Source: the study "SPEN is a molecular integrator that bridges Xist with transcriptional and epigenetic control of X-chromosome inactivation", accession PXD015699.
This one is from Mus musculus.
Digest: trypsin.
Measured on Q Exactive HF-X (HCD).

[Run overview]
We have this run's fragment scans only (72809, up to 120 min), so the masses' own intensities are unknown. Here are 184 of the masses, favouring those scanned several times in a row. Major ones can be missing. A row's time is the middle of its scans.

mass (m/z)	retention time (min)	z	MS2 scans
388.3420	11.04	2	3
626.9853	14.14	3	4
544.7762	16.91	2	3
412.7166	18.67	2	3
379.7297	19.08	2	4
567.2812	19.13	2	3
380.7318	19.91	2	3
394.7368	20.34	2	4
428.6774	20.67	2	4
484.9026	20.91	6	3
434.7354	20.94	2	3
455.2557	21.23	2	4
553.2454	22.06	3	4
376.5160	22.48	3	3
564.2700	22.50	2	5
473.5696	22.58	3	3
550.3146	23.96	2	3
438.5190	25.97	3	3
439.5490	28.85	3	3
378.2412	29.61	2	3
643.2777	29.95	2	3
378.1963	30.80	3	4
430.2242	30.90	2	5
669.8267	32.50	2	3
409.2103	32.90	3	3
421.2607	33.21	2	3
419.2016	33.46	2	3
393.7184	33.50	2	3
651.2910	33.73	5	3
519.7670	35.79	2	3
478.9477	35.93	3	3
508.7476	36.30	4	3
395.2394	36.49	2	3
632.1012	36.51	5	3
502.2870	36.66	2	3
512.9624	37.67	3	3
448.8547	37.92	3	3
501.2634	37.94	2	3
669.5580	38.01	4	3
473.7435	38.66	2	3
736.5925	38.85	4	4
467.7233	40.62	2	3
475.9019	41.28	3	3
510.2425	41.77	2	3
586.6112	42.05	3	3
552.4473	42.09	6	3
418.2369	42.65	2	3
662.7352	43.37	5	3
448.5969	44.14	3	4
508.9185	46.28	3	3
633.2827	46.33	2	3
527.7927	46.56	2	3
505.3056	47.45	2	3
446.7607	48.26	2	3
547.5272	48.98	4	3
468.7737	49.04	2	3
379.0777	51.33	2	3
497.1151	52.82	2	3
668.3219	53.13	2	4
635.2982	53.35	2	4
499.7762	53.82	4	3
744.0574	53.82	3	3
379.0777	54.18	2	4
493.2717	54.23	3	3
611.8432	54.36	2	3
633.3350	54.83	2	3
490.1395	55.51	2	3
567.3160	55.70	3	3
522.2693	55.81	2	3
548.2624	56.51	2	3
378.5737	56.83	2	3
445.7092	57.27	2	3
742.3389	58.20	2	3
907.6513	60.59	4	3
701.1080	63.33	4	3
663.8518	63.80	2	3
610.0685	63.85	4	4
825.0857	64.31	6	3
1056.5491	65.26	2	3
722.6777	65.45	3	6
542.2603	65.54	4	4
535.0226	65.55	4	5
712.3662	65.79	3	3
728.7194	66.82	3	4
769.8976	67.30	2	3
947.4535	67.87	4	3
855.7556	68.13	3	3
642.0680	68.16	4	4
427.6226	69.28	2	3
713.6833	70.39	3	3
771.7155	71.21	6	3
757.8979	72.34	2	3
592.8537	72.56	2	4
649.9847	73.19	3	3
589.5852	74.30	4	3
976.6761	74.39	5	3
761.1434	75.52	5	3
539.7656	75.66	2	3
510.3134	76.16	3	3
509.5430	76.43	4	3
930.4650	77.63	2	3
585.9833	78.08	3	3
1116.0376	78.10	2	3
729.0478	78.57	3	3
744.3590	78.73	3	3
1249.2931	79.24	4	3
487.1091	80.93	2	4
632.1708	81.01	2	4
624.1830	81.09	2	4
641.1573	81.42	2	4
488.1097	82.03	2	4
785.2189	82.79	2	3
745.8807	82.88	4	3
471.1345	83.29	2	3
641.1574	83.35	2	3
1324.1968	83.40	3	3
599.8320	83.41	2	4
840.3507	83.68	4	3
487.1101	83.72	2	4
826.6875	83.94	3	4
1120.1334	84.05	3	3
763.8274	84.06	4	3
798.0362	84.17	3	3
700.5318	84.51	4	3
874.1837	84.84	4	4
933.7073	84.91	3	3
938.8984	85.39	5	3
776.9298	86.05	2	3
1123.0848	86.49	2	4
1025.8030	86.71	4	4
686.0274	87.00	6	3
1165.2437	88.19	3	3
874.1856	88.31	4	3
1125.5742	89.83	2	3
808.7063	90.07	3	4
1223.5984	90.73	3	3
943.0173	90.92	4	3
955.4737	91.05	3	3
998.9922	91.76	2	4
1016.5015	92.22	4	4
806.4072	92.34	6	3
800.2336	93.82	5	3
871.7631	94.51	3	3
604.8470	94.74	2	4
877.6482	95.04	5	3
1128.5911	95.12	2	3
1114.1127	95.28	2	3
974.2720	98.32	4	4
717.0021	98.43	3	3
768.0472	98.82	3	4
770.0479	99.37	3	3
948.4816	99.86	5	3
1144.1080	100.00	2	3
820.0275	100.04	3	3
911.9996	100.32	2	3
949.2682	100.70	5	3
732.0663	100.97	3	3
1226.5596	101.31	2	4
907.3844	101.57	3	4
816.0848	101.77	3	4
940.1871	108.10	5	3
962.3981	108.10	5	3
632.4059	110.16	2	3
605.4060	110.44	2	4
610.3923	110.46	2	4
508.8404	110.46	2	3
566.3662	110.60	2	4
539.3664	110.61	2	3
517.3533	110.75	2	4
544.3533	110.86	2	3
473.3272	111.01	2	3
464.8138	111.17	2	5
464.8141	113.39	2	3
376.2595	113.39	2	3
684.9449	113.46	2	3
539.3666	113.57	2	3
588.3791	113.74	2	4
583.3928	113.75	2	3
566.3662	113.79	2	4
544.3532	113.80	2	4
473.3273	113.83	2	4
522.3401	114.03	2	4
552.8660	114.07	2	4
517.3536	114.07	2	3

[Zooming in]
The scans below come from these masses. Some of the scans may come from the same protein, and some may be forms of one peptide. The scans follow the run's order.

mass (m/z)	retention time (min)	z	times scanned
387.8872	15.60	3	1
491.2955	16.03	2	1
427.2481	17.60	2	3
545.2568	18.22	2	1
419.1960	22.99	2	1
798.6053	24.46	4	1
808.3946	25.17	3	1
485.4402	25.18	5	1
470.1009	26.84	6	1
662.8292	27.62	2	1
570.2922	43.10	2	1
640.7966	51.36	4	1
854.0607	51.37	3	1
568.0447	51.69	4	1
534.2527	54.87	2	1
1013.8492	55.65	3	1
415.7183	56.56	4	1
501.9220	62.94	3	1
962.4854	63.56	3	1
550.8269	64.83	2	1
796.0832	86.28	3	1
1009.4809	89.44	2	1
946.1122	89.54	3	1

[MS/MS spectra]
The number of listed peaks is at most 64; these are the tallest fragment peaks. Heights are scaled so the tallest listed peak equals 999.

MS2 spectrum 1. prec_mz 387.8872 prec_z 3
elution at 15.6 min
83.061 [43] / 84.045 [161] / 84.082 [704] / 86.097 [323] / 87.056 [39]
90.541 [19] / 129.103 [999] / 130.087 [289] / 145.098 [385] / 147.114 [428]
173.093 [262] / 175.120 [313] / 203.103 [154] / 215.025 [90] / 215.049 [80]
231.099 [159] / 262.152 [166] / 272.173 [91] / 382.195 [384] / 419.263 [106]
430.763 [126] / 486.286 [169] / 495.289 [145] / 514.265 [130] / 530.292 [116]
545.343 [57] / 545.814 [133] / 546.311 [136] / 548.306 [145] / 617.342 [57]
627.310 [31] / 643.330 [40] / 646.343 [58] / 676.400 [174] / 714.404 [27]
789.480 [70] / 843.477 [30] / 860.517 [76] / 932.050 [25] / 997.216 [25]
Peptide: ATEAIKESGKK, probability 99%
Protein: Treacle protein (Tcof1, O08784)
Identified fragments: 84.045 = imm(E-18), 84.082 = imm(K-17), 86.097 = imm(L/I), 129.103 = y1-18, 130.087 = y1-17, 145.098 = a2, 147.114 = y1, 173.093 = b2, 203.103 = internal TE-28, 231.099 = internal TE, 419.263 = y4, 430.763 = y8^2, 486.286 = y9-18^2, 495.289 = y9^2, 530.292 = y5-18, 545.814 = y10^2, 546.311 = y10^2+i, 548.306 = y5, 676.400 = y6, 789.480 = y7, 860.517 = y8

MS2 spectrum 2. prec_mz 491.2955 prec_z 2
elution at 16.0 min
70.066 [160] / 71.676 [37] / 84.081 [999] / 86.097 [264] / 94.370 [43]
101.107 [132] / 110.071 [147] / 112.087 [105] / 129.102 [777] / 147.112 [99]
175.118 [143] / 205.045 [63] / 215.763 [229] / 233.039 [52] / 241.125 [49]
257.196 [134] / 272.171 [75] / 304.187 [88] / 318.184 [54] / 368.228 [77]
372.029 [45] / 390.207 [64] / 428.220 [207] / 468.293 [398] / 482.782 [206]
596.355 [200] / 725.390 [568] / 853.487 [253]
Peptide: KKEQPVPR, probability 99%
Protein: Treacle protein (Tcof1, O08784)
Identified fragments: 70.066 = imm(P), 84.081 = imm(K-17), 101.107 = a1, 112.087 = imm(R-17), 175.118 = y1, 257.196 = b2, 272.171 = y2, 368.228 = b3-18, 468.293 = y4, 482.782 = p-17^2, 596.355 = y5, 725.390 = y6, 853.487 = y7

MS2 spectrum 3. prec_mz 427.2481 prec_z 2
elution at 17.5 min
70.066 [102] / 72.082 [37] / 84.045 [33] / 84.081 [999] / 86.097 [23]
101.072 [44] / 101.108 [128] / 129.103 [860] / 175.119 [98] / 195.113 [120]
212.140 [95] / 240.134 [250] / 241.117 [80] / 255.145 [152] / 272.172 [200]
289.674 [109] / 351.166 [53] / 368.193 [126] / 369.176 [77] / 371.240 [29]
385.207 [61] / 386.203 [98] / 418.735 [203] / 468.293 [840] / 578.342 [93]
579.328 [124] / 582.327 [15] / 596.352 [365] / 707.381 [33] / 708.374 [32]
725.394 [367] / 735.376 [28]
Against scan 2, this peptide measures about 128.09 Da lighter. The peaks in common include scan 2's y1, y2, y4, y5 and y6.
Peptide: KEQPVPR, probability 99%
Protein: Treacle protein (Tcof1, O08784)
Identified fragments: 70.066 = imm(P), 72.082 = imm(V), 84.045 = imm(E-18), 84.081 = imm(K-17), 101.072 = imm(Q), 101.108 = a1, 175.119 = y1, 240.134 = b2-18, 241.117 = b2-17, 255.145 = y2-17, 272.172 = y2, 368.193 = b3-18, 369.176 = b3-17, 371.240 = y3, 386.203 = b3, 418.735 = p-17^2, 468.293 = y4, 579.328 = y5-17, 582.327 = b5, 596.352 = y5, 707.381 = y6-18, 708.374 = y6-17, 725.394 = y6

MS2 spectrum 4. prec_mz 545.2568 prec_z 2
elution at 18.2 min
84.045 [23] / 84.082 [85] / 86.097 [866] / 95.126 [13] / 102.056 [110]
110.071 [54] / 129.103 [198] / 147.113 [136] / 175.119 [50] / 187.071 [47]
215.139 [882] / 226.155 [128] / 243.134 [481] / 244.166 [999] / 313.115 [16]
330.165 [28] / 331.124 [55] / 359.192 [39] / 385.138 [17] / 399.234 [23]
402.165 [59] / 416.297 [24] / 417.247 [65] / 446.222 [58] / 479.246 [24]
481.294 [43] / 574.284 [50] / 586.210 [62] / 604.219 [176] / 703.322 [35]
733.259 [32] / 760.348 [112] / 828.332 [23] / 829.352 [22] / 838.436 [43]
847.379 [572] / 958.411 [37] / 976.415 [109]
Peptide: LESGEQSDPK, probability 99%
Protein: Treacle protein (Tcof1, O08784)
Identified fragments: 84.045 = imm(E-18), 84.082 = imm(K-17), 86.097 = imm(L/I), 102.056 = imm(E), 129.103 = y1-18, 147.113 = y1, 187.071 = internal GE, 215.139 = a2, 226.155 = y2-18, 243.134 = b2, 244.166 = y2, 313.115 = internal QSD-18, 330.165 = b3, 331.124 = internal QSD, 359.192 = y3, 402.165 = internal SGEQ, 446.222 = y4, 574.284 = y5, 703.322 = y6, 760.348 = y7, 828.332 = b8-18, 847.379 = y8, 958.411 = y9-18, 976.415 = y9

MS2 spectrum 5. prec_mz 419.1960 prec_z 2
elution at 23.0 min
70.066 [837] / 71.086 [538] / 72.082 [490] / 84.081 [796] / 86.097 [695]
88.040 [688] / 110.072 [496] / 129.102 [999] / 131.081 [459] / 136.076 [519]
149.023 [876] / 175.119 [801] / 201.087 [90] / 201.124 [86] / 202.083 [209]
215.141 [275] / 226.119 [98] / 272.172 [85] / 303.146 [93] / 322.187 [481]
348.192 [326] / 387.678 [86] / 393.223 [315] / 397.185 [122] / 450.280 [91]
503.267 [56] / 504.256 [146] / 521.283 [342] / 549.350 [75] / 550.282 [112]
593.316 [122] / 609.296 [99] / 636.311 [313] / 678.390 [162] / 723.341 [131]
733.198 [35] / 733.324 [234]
Peptide: NSDQAFR, probability 99%
Protein: Histone-lysine N-methyltransferase SETD5 (Setd5, Q5XJV7)
Identified fragments: 88.040 = imm(D), 175.119 = y1, 202.083 = b2, 322.187 = y2, 393.223 = y3, 504.256 = y4-17, 521.283 = y4, 636.311 = y5, 723.341 = y6

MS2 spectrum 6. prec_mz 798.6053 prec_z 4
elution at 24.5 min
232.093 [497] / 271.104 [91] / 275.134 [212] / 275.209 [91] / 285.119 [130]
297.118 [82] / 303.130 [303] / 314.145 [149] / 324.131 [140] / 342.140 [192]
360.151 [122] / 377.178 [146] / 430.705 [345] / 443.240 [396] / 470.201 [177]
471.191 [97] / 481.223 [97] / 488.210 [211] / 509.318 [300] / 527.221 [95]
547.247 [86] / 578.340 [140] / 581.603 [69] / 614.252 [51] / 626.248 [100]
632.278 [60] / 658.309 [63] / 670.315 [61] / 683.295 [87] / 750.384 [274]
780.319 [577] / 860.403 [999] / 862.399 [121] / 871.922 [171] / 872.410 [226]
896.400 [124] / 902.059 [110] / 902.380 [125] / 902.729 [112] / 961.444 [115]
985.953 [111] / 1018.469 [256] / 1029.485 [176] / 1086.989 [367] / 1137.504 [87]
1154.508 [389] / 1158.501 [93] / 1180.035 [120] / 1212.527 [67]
Peptide: SSGAGQGSSNSVSDTGAHGVQGSSAGTPSS(+79.97)PHKK, probability 90%
Protein: Histone-lysine N-methyltransferase SETD5 (Setd5, Q5XJV7)
Identified fragments: 232.093 = b3, 275.134 = a4, 275.209 = y2, 285.119 = b4-18, 303.130 = b4, 314.145 = internal GAGQ, 342.140 = b5-18, 360.151 = b5, 430.705 = y7^2, 470.201 = b6-18, 481.223 = y8^2, 488.210 = b6, 509.318 = y4, 527.221 = b7-18, 578.340 = y5-98, 614.252 = b8-18, 658.309 = y5-18, 860.403 = y7, 862.399 = y17-18^2, 902.059 = y28^3, 961.444 = y8, 985.953 = y20^2, 1018.469 = y9, 1086.989 = y22^2, 1180.035 = y24^2

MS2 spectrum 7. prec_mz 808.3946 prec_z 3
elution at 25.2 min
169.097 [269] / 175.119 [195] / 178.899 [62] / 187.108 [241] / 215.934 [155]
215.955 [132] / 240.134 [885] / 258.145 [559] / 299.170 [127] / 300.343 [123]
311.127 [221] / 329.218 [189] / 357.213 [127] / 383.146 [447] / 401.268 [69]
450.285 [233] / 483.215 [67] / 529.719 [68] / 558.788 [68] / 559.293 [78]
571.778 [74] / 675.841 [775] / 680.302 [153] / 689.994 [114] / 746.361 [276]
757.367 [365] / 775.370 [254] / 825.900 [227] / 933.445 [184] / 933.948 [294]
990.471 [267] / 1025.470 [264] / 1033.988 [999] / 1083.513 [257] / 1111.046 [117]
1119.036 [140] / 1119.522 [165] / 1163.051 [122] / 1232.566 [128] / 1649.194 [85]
Peptide: VSAVSNSQHYPHRGSGGVHQYR, probability 90%
Protein: Histone-lysine N-methyltransferase SETD5 (Setd5, Q5XJV7)
Identified fragments: 169.097 = b2-18, 175.119 = y1, 187.108 = b2, 240.134 = b3-18, 258.145 = b3, 329.218 = a4, 357.213 = b4, 558.788 = y10^2, 559.293 = y10^2+i, 675.841 = y12^2, 746.361 = y20^3, 757.367 = y13^2, 775.370 = y21^3, 825.900 = y14^2, 933.445 = y16^2, 933.948 = y16^2+i, 990.471 = y17^2, 1025.470 = y18-17^2, 1033.988 = y18^2, 1083.513 = y19^2, 1119.036 = y20^2

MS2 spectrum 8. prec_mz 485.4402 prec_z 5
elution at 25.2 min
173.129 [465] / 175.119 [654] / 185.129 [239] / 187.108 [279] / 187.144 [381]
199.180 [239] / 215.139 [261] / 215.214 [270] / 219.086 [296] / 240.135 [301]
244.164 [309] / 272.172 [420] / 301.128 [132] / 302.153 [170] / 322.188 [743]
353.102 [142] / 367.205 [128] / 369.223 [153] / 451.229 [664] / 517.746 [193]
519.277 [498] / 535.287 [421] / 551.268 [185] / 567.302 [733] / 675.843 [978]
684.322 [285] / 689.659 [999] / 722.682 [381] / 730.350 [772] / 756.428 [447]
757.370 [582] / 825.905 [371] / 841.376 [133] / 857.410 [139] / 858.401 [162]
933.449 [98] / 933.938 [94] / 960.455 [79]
The same neutral mass as scan 7, at another charge and at about the same time. Recurring here: that scan's b2, y1, y12^2, y13^2, y14^2 and y16^2.
Peptide: VSAVSNSQHYPHRGSGGVHQYR, probability 90%
Protein: Histone-lysine N-methyltransferase SETD5 (Setd5, Q5XJV7)
Identified fragments: 175.119 = y1, 187.108 = b2, 240.135 = b3-18, 302.153 = y4^2, 675.843 = y12^2, 689.659 = y18^3, 722.682 = y19^3, 757.370 = y13^2, 825.905 = y14^2, 933.449 = y16^2

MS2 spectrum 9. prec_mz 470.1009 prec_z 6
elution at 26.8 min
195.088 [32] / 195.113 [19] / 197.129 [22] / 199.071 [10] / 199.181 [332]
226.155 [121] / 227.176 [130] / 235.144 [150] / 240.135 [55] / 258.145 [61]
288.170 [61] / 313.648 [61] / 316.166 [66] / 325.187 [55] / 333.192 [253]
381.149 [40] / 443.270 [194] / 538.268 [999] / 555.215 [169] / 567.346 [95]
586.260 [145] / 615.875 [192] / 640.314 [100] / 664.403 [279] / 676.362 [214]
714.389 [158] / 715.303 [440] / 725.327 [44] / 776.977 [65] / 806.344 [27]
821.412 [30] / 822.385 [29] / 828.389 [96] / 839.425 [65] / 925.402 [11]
Peptide: SSHAGDVAAEKPIPKPPPAKPSRPRPK, probability 90%
Protein: Histone-lysine N-methyltransferase SETD5 (Setd5, Q5XJV7)
Identified fragments: 226.155 = y2-18, 381.149 = internal HAGD, 443.270 = y12^3, 555.215 = b6, 567.346 = y10^2, 615.875 = y11^2, 664.403 = y12^2, 725.327 = b8, 776.977 = y14^2, 925.402 = b10

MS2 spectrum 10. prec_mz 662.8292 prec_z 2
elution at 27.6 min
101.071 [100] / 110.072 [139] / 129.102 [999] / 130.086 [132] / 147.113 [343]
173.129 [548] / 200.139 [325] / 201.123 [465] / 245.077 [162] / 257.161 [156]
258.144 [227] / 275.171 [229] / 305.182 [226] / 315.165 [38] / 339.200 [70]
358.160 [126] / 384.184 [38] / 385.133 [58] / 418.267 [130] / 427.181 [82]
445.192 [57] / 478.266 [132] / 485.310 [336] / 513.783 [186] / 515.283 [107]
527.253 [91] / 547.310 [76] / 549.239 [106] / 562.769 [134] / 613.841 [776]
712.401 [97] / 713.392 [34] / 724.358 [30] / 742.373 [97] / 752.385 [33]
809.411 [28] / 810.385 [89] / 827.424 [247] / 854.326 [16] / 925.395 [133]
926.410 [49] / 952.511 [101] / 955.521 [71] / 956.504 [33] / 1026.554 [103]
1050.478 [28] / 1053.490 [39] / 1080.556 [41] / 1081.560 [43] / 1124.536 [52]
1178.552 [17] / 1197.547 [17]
Peptide: SLAKDSAS(+79.97)PIQK, probability 80%; SLAKDS(+79.97)ASPIQK, probability 15%
The fragments leave the site open.
Protein: Treacle protein (Tcof1, O08784)
Identified fragments, taking the likeliest candidate: 101.071 = imm(Q), 129.102 = y1-18, 130.086 = y1-17, 147.113 = y1, 173.129 = a2, 200.139 = internal AK, 201.123 = b2, 257.161 = y2-18, 258.144 = y2-17, 275.171 = y2, 315.165 = internal AKD, 339.200 = internal PIQ, 478.266 = y9-98^2, 485.310 = y4, 513.783 = y10-98^2, 515.283 = b5, 527.253 = y9^2, 562.769 = y10^2, 613.841 = p-98^2, 712.401 = y7-98, 742.373 = b8-98, 810.385 = y7, 827.424 = y8-98, 925.395 = y8, 952.511 = b10-98, 955.521 = y9-98, 1026.554 = y10-98, 1050.478 = b10, 1053.490 = y9, 1080.556 = b11-98, 1081.560 = b11-98+i, 1124.536 = y10, 1178.552 = b11

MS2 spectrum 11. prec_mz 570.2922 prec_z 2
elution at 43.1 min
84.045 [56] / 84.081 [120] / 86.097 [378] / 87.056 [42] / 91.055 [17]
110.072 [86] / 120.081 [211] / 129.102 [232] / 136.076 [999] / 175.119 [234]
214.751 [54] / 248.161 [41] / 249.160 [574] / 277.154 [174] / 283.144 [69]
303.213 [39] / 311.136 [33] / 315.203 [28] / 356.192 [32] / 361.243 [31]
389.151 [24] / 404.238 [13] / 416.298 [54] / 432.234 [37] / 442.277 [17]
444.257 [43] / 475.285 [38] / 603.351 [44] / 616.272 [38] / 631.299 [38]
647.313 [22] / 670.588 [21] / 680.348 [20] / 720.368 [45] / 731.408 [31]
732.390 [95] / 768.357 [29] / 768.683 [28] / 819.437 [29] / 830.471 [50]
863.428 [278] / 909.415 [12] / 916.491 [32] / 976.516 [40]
Peptide: YLMEQNITK, probability 99%
Protein: Histone-lysine N-methyltransferase SETD5 (Setd5, Q5XJV7)
Identified fragments: 84.045 = imm(E-18), 84.081 = imm(K-17), 86.097 = imm(L/I), 87.056 = imm(N), 129.102 = y1-18, 136.076 = imm(Y), 248.161 = y2, 249.160 = a2, 277.154 = b2, 356.192 = internal QNI, 361.243 = y3, 389.151 = internal MEQ, 475.285 = y4, 603.351 = y5, 732.390 = y6, 863.428 = y7, 976.516 = y8
Probably mixed in: HHVQEYPVEFPATR (3+, m/z 570.62): 175.119 = y1, 444.257 = y4, 631.299 = b5, 720.368 = y6, 819.437 = y7, 916.491 = y8

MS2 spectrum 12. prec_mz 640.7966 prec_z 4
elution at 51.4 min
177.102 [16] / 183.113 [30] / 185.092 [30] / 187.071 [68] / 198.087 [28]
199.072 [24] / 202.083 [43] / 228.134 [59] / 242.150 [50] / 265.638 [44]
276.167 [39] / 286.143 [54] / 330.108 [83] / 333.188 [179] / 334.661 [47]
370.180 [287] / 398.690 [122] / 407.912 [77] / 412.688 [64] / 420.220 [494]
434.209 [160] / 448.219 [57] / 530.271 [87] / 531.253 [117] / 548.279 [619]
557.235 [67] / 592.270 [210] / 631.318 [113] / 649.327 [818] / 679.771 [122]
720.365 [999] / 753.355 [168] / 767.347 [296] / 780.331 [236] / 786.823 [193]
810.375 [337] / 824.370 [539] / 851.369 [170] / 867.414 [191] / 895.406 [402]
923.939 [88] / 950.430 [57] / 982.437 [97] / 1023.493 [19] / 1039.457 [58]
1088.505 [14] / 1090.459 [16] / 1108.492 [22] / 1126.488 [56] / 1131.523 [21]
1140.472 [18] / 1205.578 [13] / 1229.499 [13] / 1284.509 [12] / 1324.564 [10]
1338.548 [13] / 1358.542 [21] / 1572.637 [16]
Peptide: NSPSEAQNLDENTTEGWENRIR, probability 90%
Protein: Histone-lysine N-methyltransferase SETD5 (Setd5, Q5XJV7)
Identified fragments: 202.083 = b2, 530.271 = y8^2, 631.318 = y10^2, 810.375 = y13^2, 923.939 = y15^2, 1023.493 = y17^2, 1131.523 = y19^2

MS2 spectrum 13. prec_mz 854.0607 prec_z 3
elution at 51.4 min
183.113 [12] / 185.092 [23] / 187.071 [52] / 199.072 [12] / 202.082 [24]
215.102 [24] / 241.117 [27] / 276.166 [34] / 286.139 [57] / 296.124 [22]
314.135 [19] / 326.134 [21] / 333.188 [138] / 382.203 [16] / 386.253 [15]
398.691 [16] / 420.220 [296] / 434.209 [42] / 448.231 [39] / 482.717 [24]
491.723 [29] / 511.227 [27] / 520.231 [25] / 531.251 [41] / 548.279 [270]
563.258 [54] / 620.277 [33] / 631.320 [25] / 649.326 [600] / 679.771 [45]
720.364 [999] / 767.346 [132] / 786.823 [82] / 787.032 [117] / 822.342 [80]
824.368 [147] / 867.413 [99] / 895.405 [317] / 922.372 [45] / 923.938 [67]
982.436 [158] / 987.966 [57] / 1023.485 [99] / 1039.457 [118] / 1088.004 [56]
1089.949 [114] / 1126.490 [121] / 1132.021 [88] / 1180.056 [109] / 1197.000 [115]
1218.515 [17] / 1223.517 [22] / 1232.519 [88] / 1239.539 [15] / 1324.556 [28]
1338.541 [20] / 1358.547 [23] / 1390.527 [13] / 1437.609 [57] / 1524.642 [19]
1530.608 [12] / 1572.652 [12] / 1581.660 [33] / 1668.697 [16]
The same neutral mass as scan 12, in a different charge state and at about the same time. Recurring here: scan 12's b2, y10^2, y15^2 and y17^2.
Peptide: NSPSEAQNLDENTTEGWENRIR, probability 90%
Protein: Histone-lysine N-methyltransferase SETD5 (Setd5, Q5XJV7)
Identified fragments: 202.082 = b2, 631.320 = y10^2, 787.032 = y20^3, 923.938 = y15^2, 987.966 = y16^2, 1023.485 = y17^2, 1088.004 = y18^2, 1180.056 = y20^2

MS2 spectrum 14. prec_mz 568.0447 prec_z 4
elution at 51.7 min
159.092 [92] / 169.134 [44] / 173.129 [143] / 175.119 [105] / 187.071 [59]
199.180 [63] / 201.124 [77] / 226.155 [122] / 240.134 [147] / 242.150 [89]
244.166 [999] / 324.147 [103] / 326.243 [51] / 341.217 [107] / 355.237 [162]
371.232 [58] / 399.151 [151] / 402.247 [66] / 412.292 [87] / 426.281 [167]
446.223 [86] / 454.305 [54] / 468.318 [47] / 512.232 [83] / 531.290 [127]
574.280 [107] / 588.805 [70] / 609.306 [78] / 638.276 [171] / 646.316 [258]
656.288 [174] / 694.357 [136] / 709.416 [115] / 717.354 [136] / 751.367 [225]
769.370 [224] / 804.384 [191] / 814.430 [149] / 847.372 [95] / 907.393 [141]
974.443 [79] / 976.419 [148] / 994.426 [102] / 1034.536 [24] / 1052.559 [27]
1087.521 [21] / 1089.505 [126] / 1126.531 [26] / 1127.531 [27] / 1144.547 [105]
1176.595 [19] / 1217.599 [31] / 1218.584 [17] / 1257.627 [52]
Against scan 4, the neutral mass is about 1179.65 Da heavier. Shared peaks include that scan's y2, y4, y5, y8 and y9.
Peptide: EKPDGELLGIKLESGEQSDPK, probability 99%
Protein: Treacle protein (Tcof1, O08784)
Identified fragments: 187.071 = internal GE, 226.155 = y2-18, 240.134 = b2-18, 244.166 = y2, 399.151 = internal PDGE, 412.292 = internal LGIK, 446.223 = y4, 512.232 = internal PDGEL, 574.280 = y5, 609.306 = y11^2, 638.276 = b6-18, 656.288 = b6, 694.357 = y13^2, 751.367 = b7-18, 769.370 = b7, 847.372 = y8, 976.419 = y9, 1052.559 = b10, 1089.505 = y10, 1217.599 = y11

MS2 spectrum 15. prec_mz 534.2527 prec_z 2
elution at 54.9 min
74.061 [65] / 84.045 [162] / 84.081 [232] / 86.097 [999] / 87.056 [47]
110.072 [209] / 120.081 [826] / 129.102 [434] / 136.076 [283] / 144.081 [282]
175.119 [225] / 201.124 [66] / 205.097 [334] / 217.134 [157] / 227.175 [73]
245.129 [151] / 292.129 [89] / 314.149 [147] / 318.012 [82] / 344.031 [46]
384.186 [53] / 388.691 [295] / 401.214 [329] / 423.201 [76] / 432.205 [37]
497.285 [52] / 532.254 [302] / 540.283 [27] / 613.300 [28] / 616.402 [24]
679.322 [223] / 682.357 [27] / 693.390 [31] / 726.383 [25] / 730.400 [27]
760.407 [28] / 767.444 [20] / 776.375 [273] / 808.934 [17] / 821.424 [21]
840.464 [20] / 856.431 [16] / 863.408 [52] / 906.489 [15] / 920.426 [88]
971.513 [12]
Peptide: FGSPFMPER, probability 99%
Protein: Histone-lysine N-methyltransferase SETD5 (Setd5, Q5XJV7)
Identified fragments: 84.045 = imm(E-18), 120.081 = imm(F), 175.119 = y1, 205.097 = b2, 217.134 = internal PF-28, 245.129 = internal PF, 292.129 = b3, 384.186 = y3-17, 388.691 = y6^2, 401.214 = y3, 423.201 = y7-18^2, 432.205 = y7^2, 532.254 = y4, 679.322 = y5, 776.375 = y6, 863.408 = y7, 920.426 = y8

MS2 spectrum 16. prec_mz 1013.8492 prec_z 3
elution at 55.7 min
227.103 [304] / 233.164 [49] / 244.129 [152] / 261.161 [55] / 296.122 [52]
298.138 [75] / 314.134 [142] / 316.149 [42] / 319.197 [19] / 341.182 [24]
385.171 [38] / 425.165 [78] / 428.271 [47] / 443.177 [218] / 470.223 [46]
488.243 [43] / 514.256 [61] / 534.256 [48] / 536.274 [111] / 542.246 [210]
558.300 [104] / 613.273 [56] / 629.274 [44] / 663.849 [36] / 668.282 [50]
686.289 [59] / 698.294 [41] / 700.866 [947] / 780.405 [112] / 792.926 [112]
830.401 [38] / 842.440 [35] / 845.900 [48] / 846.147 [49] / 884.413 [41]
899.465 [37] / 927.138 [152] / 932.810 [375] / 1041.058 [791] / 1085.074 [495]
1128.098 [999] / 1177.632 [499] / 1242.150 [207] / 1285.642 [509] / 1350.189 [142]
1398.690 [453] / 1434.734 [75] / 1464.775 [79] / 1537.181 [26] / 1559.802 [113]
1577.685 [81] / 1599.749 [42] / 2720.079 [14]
Peptide: TAAPESEVSSPVSNVAIPSTPQSTGVNTRR, probability 90%
Protein: Histone-lysine N-methyltransferase SETD5 (Setd5, Q5XJV7)
Identified fragments: 227.103 = internal PE, 244.129 = b3, 296.122 = internal PES-18, 298.138 = internal APE, 314.134 = internal PES, 316.149 = internal SEV, 341.182 = b4, 385.171 = internal APES, 443.177 = internal PESE, 470.223 = b5, 542.246 = internal PESEV, 558.300 = y10^2, 629.274 = internal PESEVS, 668.282 = b7-18, 686.289 = b7, 700.866 = y13^2, 792.926 = y15^2, 899.465 = y17^2, 932.810 = y27^3, 1041.058 = y20^2, 1128.098 = y22^2, 1177.632 = y23^2, 1242.150 = y24^2, 1285.642 = y25^2, 1350.189 = y26^2, 1398.690 = y27^2

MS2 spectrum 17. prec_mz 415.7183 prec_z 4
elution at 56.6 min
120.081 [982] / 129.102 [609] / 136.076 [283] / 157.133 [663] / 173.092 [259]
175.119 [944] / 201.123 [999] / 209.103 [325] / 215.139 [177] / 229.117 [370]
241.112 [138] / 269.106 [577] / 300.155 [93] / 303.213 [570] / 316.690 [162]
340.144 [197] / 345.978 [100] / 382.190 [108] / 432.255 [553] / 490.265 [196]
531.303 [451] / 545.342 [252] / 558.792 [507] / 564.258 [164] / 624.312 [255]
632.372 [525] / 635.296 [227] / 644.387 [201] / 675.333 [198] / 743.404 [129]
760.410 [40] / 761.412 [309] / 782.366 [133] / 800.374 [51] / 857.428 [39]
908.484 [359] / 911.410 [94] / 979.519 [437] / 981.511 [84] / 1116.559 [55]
Peptide: VEAIMHAFESLEKR, probability 99%
Protein: Histone-lysine N-methyltransferase SETD5 (Setd5, Q5XJV7)
Identified fragments: 120.081 = imm(F), 175.119 = y1, 201.123 = a2, 209.103 = internal HA, 229.117 = b2, 241.112 = internal MH-28, 269.106 = internal MH, 300.155 = b3, 303.213 = y2, 316.690 = y5^2, 340.144 = internal MHA, 382.190 = internal IMH, 432.255 = y3, 490.265 = y8^2, 545.342 = y4, 558.792 = y9^2, 624.312 = y10^2, 632.372 = y5, 743.404 = y6-18, 761.412 = y6, 908.484 = y7, 979.519 = y8

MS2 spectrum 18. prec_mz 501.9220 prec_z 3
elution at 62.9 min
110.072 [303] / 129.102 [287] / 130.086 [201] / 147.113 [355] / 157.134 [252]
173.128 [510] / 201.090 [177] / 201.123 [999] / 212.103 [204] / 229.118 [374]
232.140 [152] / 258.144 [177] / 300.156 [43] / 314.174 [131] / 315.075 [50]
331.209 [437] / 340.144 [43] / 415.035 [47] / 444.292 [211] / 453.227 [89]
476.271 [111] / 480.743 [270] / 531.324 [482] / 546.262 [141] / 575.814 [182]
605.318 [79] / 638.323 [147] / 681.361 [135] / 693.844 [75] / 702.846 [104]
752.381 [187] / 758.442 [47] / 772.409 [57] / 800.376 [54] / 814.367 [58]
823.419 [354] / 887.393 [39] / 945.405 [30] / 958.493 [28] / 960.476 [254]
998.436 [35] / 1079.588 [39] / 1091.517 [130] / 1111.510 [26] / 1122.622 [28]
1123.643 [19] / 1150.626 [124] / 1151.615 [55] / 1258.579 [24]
Against scan 17, the neutral mass is about 156.10 Da lighter. Shared peaks include scan 17's b2 and b3. Moved by the same mass, divided by the ion's charge: that scan's y2 to 147.113 (y1 here), y5 to 476.271 (y4 here), y6 to 605.318 (y5 here), y8 to 823.419 (y7 here), y9^2 to 480.743 (y8^2 here).
Peptide: VEAIMHAFESLEK, probability 99%
Protein: Histone-lysine N-methyltransferase SETD5 (Setd5, Q5XJV7)
Identified fragments: 110.072 = imm(H), 129.102 = y1-18, 130.086 = y1-17, 147.113 = y1, 201.123 = a2, 229.118 = b2, 258.144 = y2-18, 300.156 = b3, 340.144 = internal MHA, 453.227 = internal AIMH, 476.271 = y4, 480.743 = y8^2, 546.262 = y9^2, 605.318 = y5, 638.323 = y11^2, 693.844 = y12-18^2, 702.846 = y12^2, 752.381 = b7, 823.419 = y7, 960.476 = y8, 1091.517 = y9
Probably mixed in: DSDKRPPLGLAPGGLSLVGR (4+, m/z 502.04): 232.140 = y2, 331.209 = y3, 444.292 = y4, 531.324 = y5, 1079.588 = b10, 1150.626 = b11

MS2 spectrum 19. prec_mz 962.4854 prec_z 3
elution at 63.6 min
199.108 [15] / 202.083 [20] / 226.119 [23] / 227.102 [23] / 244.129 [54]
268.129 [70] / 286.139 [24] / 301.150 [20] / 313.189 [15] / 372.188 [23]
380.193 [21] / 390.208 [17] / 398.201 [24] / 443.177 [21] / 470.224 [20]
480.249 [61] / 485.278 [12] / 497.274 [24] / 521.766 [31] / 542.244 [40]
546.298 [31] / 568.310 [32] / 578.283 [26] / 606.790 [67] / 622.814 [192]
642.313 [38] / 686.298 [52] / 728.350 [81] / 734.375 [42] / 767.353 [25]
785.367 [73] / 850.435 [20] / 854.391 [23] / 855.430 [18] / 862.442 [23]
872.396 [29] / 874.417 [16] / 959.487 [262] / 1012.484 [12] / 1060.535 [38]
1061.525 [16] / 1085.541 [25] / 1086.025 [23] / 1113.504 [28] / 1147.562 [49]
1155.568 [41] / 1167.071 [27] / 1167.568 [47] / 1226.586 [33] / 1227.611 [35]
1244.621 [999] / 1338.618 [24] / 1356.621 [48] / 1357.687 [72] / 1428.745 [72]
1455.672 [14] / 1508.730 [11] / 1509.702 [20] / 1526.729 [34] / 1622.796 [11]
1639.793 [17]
Peptide: TAAPESEVSSPVSNVAIPSTPQSTGVNTR at M+2, probability 99%
Protein: Histone-lysine N-methyltransferase SETD5 (Setd5, Q5XJV7)
Identified fragments: 199.108 = internal TP, 202.083 = internal SN, 226.119 = b3-18, 227.102 = internal PE, 244.129 = b3, 268.129 = internal PST-18, 286.139 = internal PST, 301.150 = internal VSN, 372.188 = internal SNVA, 390.208 = y3, 398.201 = internal PVSN, 443.177 = internal PESE, 470.224 = b5, 480.249 = y9^2, 497.274 = internal PVSNV, 521.766 = y10-18^2, 542.244 = internal PESEV, 546.298 = y5, 568.310 = internal PVSNVA, 622.814 = y12^2, 686.298 = b7, 734.375 = y7, 767.353 = b8-18, 785.367 = b8, 854.391 = b9-18, 862.442 = y8, 872.396 = b9, 959.487 = y9, 1060.535 = y10, 1147.562 = y11, 1244.621 = y12, 1338.618 = b14-18, 1356.621 = b14, 1357.687 = y13, 1428.745 = y14, 1508.730 = b16-18, 1509.702 = b16-17, 1526.729 = b16, 1622.796 = b17-17, 1639.793 = b17

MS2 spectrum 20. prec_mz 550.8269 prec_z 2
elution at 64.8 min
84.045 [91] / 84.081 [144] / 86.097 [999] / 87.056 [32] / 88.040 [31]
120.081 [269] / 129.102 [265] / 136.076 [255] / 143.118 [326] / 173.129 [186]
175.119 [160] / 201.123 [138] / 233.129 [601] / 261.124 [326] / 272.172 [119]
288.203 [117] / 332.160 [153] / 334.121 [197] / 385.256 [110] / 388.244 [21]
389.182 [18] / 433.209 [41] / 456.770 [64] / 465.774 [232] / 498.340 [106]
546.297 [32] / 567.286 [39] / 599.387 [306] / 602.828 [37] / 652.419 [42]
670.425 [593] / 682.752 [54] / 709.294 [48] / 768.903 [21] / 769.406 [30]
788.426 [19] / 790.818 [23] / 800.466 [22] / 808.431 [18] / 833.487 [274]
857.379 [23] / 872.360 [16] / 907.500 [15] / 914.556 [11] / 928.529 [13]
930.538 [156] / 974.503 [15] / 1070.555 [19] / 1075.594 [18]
Peptide: GLPYATIIPR, probability 99%
Protein: Histone-lysine N-methyltransferase SETD5 (Setd5, Q5XJV7)
Identified fragments: 86.097 = imm(L/I), 136.076 = imm(Y), 143.118 = a2, 175.119 = y1, 233.129 = internal PY-28, 261.124 = internal PY, 272.172 = y2, 332.160 = internal PYA, 385.256 = y3, 433.209 = internal PYAT, 456.770 = y8-18^2, 465.774 = y8^2, 498.340 = y4, 599.387 = y5, 652.419 = y6-18, 670.425 = y6, 833.487 = y7, 930.538 = y8

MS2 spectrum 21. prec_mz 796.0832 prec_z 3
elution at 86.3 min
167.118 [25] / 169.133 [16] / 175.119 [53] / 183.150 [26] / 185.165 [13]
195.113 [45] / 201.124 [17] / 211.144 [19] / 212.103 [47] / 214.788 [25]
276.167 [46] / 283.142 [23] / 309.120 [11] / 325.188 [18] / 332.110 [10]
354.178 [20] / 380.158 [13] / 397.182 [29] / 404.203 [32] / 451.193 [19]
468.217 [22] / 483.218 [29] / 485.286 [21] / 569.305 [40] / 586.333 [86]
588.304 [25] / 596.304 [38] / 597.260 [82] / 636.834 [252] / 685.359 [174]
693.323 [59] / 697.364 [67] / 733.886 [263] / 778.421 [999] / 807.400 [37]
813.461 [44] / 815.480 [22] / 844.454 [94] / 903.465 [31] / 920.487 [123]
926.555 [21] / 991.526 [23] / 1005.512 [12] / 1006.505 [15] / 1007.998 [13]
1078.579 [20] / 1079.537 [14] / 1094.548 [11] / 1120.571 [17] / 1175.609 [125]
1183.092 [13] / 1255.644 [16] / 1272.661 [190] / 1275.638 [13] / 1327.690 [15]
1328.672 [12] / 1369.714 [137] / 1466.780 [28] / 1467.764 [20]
Peptide: NPNAAELPLPPPPSFPTIGAETR, probability 99%
Protein: Histone-lysine N-methyltransferase SETD5 (Setd5, Q5XJV7)
Identified fragments: 167.118 = internal PP-28, 175.119 = y1, 183.150 = internal LP-28, 195.113 = internal PP, 211.144 = internal LP, 212.103 = b2, 276.167 = y2, 283.142 = internal PNA, 309.120 = b3-17, 354.178 = internal PNAA, 380.158 = b4-17, 397.182 = b4, 451.193 = b5-17, 468.217 = b5, 483.218 = internal PNAAE, 588.304 = y11^2, 596.304 = internal PNAAEL, 597.260 = b6, 636.834 = y12^2, 685.359 = y13^2, 693.323 = b7-17, 733.886 = y14^2, 807.400 = b8, 844.454 = y8, 903.465 = b9-17, 920.487 = b9, 991.526 = y9, 1175.609 = y11, 1255.644 = y12-17, 1272.661 = y12, 1369.714 = y13, 1466.780 = y14

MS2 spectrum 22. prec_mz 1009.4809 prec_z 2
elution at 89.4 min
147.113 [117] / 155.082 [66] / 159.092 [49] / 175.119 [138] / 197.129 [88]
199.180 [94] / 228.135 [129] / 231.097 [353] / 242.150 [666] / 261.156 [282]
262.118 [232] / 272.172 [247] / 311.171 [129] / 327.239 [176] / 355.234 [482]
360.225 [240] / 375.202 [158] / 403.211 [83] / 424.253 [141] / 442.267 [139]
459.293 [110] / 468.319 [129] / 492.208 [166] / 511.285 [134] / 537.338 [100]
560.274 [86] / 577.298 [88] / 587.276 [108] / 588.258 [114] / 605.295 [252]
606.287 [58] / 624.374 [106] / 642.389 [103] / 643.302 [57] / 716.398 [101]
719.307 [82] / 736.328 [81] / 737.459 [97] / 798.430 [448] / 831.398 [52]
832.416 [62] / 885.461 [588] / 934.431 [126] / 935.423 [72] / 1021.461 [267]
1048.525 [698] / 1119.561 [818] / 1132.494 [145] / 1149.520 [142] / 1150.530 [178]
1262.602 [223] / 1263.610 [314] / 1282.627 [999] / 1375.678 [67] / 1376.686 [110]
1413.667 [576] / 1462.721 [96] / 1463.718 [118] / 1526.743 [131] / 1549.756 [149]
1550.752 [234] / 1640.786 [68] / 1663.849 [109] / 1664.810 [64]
Peptide: TEFNLMYAYSPLNAMPR, probability 99%
Protein: Histone-lysine N-methyltransferase SETD5 (Setd5, Q5XJV7)
Identified fragments: 175.119 = y1, 228.135 = internal NL, 231.097 = b2, 262.118 = internal FN, 272.172 = y2, 375.202 = internal FNL, 403.211 = y3, 492.208 = b4, 577.298 = a5, 587.276 = b5-18, 588.258 = b5-17, 605.295 = b5, 719.307 = b6-17, 736.328 = b6, 798.430 = y7, 885.461 = y8, 1048.525 = y9, 1119.561 = y10, 1282.627 = y11, 1413.667 = y12, 1526.743 = y13, 1640.786 = y14

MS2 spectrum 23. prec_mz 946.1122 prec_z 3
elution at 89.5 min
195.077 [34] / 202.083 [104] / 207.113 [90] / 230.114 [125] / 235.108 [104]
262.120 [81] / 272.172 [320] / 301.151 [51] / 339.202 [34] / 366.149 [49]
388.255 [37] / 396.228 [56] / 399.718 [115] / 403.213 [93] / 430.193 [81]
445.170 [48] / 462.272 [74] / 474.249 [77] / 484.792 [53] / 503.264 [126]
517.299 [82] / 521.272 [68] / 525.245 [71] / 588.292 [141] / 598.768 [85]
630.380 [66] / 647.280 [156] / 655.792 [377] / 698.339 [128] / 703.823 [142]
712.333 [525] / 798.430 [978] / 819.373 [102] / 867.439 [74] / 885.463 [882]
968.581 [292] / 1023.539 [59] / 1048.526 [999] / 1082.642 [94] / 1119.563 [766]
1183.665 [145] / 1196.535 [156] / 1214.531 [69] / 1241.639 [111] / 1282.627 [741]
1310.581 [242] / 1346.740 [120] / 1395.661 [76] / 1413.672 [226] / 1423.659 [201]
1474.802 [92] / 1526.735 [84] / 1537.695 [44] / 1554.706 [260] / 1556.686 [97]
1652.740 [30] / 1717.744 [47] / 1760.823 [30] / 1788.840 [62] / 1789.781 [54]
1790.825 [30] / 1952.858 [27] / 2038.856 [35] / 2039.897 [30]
Relative to scan 22, this peptide measures about 818.37 Da heavier. Recurring here: scan 22's y3, y7, y8, y9, y10, y11, y12 and y13. Shifted by that mass: scan 22's b4 to 1310.581 (b11 here), b5 to 1423.659 (b12 here), b6 to 1554.706 (b13 here).
Peptide: NSDQAFRTEFNLMYAYSPLNAMPR, probability 99%
Protein: Histone-lysine N-methyltransferase SETD5 (Setd5, Q5XJV7)
Identified fragments: 202.083 = b2, 207.113 = internal YA-28, 235.108 = internal YA, 262.120 = internal FN, 272.172 = y2, 366.149 = internal MYA, 396.228 = internal PLNA, 399.718 = y7^2, 403.213 = y3, 445.170 = b4, 474.249 = y4, 588.292 = y5, 598.768 = b10^2, 647.280 = b11-17^2, 655.792 = b11^2, 698.339 = y12-18^2, 703.823 = b12-17^2, 712.333 = b12^2, 798.430 = y7, 819.373 = b7, 885.463 = y8, 1048.526 = y9, 1119.563 = y10, 1196.535 = b10, 1282.627 = y11, 1310.581 = b11, 1395.661 = y12-18, 1413.672 = y12, 1423.659 = b12, 1526.735 = y13, 1554.706 = b13

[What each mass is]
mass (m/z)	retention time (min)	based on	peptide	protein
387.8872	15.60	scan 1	ATEAIKESGKK	Tcof1
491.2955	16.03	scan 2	KKEQPVPR	Tcof1
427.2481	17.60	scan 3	KEQPVPR	Tcof1
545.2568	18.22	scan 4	LESGEQSDPK	Tcof1
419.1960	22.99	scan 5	NSDQAFR	Setd5
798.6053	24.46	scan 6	SSGAGQGSSNSVSDTGAHGVQGSSAGTPSS(+79.97)PHKK	Setd5
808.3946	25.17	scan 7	VSAVSNSQHYPHRGSGGVHQYR	Setd5
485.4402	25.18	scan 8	VSAVSNSQHYPHRGSGGVHQYR	Setd5
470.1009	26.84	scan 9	SSHAGDVAAEKPIPKPPPAKPSRPRPK	Setd5
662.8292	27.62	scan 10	SLAKDSAS(+79.97)PIQK (site uncertain)	Tcof1
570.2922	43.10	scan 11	YLMEQNITK	Setd5
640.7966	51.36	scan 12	NSPSEAQNLDENTTEGWENRIR	Setd5
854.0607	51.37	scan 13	NSPSEAQNLDENTTEGWENRIR	Setd5
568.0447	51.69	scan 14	EKPDGELLGIKLESGEQSDPK	Tcof1
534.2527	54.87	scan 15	FGSPFMPER	Setd5
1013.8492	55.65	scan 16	TAAPESEVSSPVSNVAIPSTPQSTGVNTRR	Setd5
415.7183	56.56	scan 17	VEAIMHAFESLEKR	Setd5
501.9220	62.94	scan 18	VEAIMHAFESLEK	Setd5
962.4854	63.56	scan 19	TAAPESEVSSPVSNVAIPSTPQSTGVNTR at M+2	Setd5
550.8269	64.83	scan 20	GLPYATIIPR	Setd5
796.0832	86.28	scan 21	NPNAAELPLPPPPSFPTIGAETR	Setd5
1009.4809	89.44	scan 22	TEFNLMYAYSPLNAMPR	Setd5
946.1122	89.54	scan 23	NSDQAFRTEFNLMYAYSPLNAMPR	Setd5

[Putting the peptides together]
- Scans 1, 2, 3, 4, 10 and 14: 6 peptides of Treacle protein (Tcof1, O08784). These scans cover residues 1174-1184, 1204-1211, 1250-1270 and 1296-1307 of its 1320 residues.
- Scans 5, 6, 7, 8, 9, 11, 12, 13, 15, 16, 17, 18, 19, 20, 21, 22 and 23: 15 peptides of Histone-lysine N-methyltransferase SETD5 (Setd5, Q5XJV7). These scans cover residues 55-64, 190-211, 417-439, 515-528, 560-616, 758-766, 838-846, 972-995, 1095-1128 and 1404-1425 of its 1441 residues.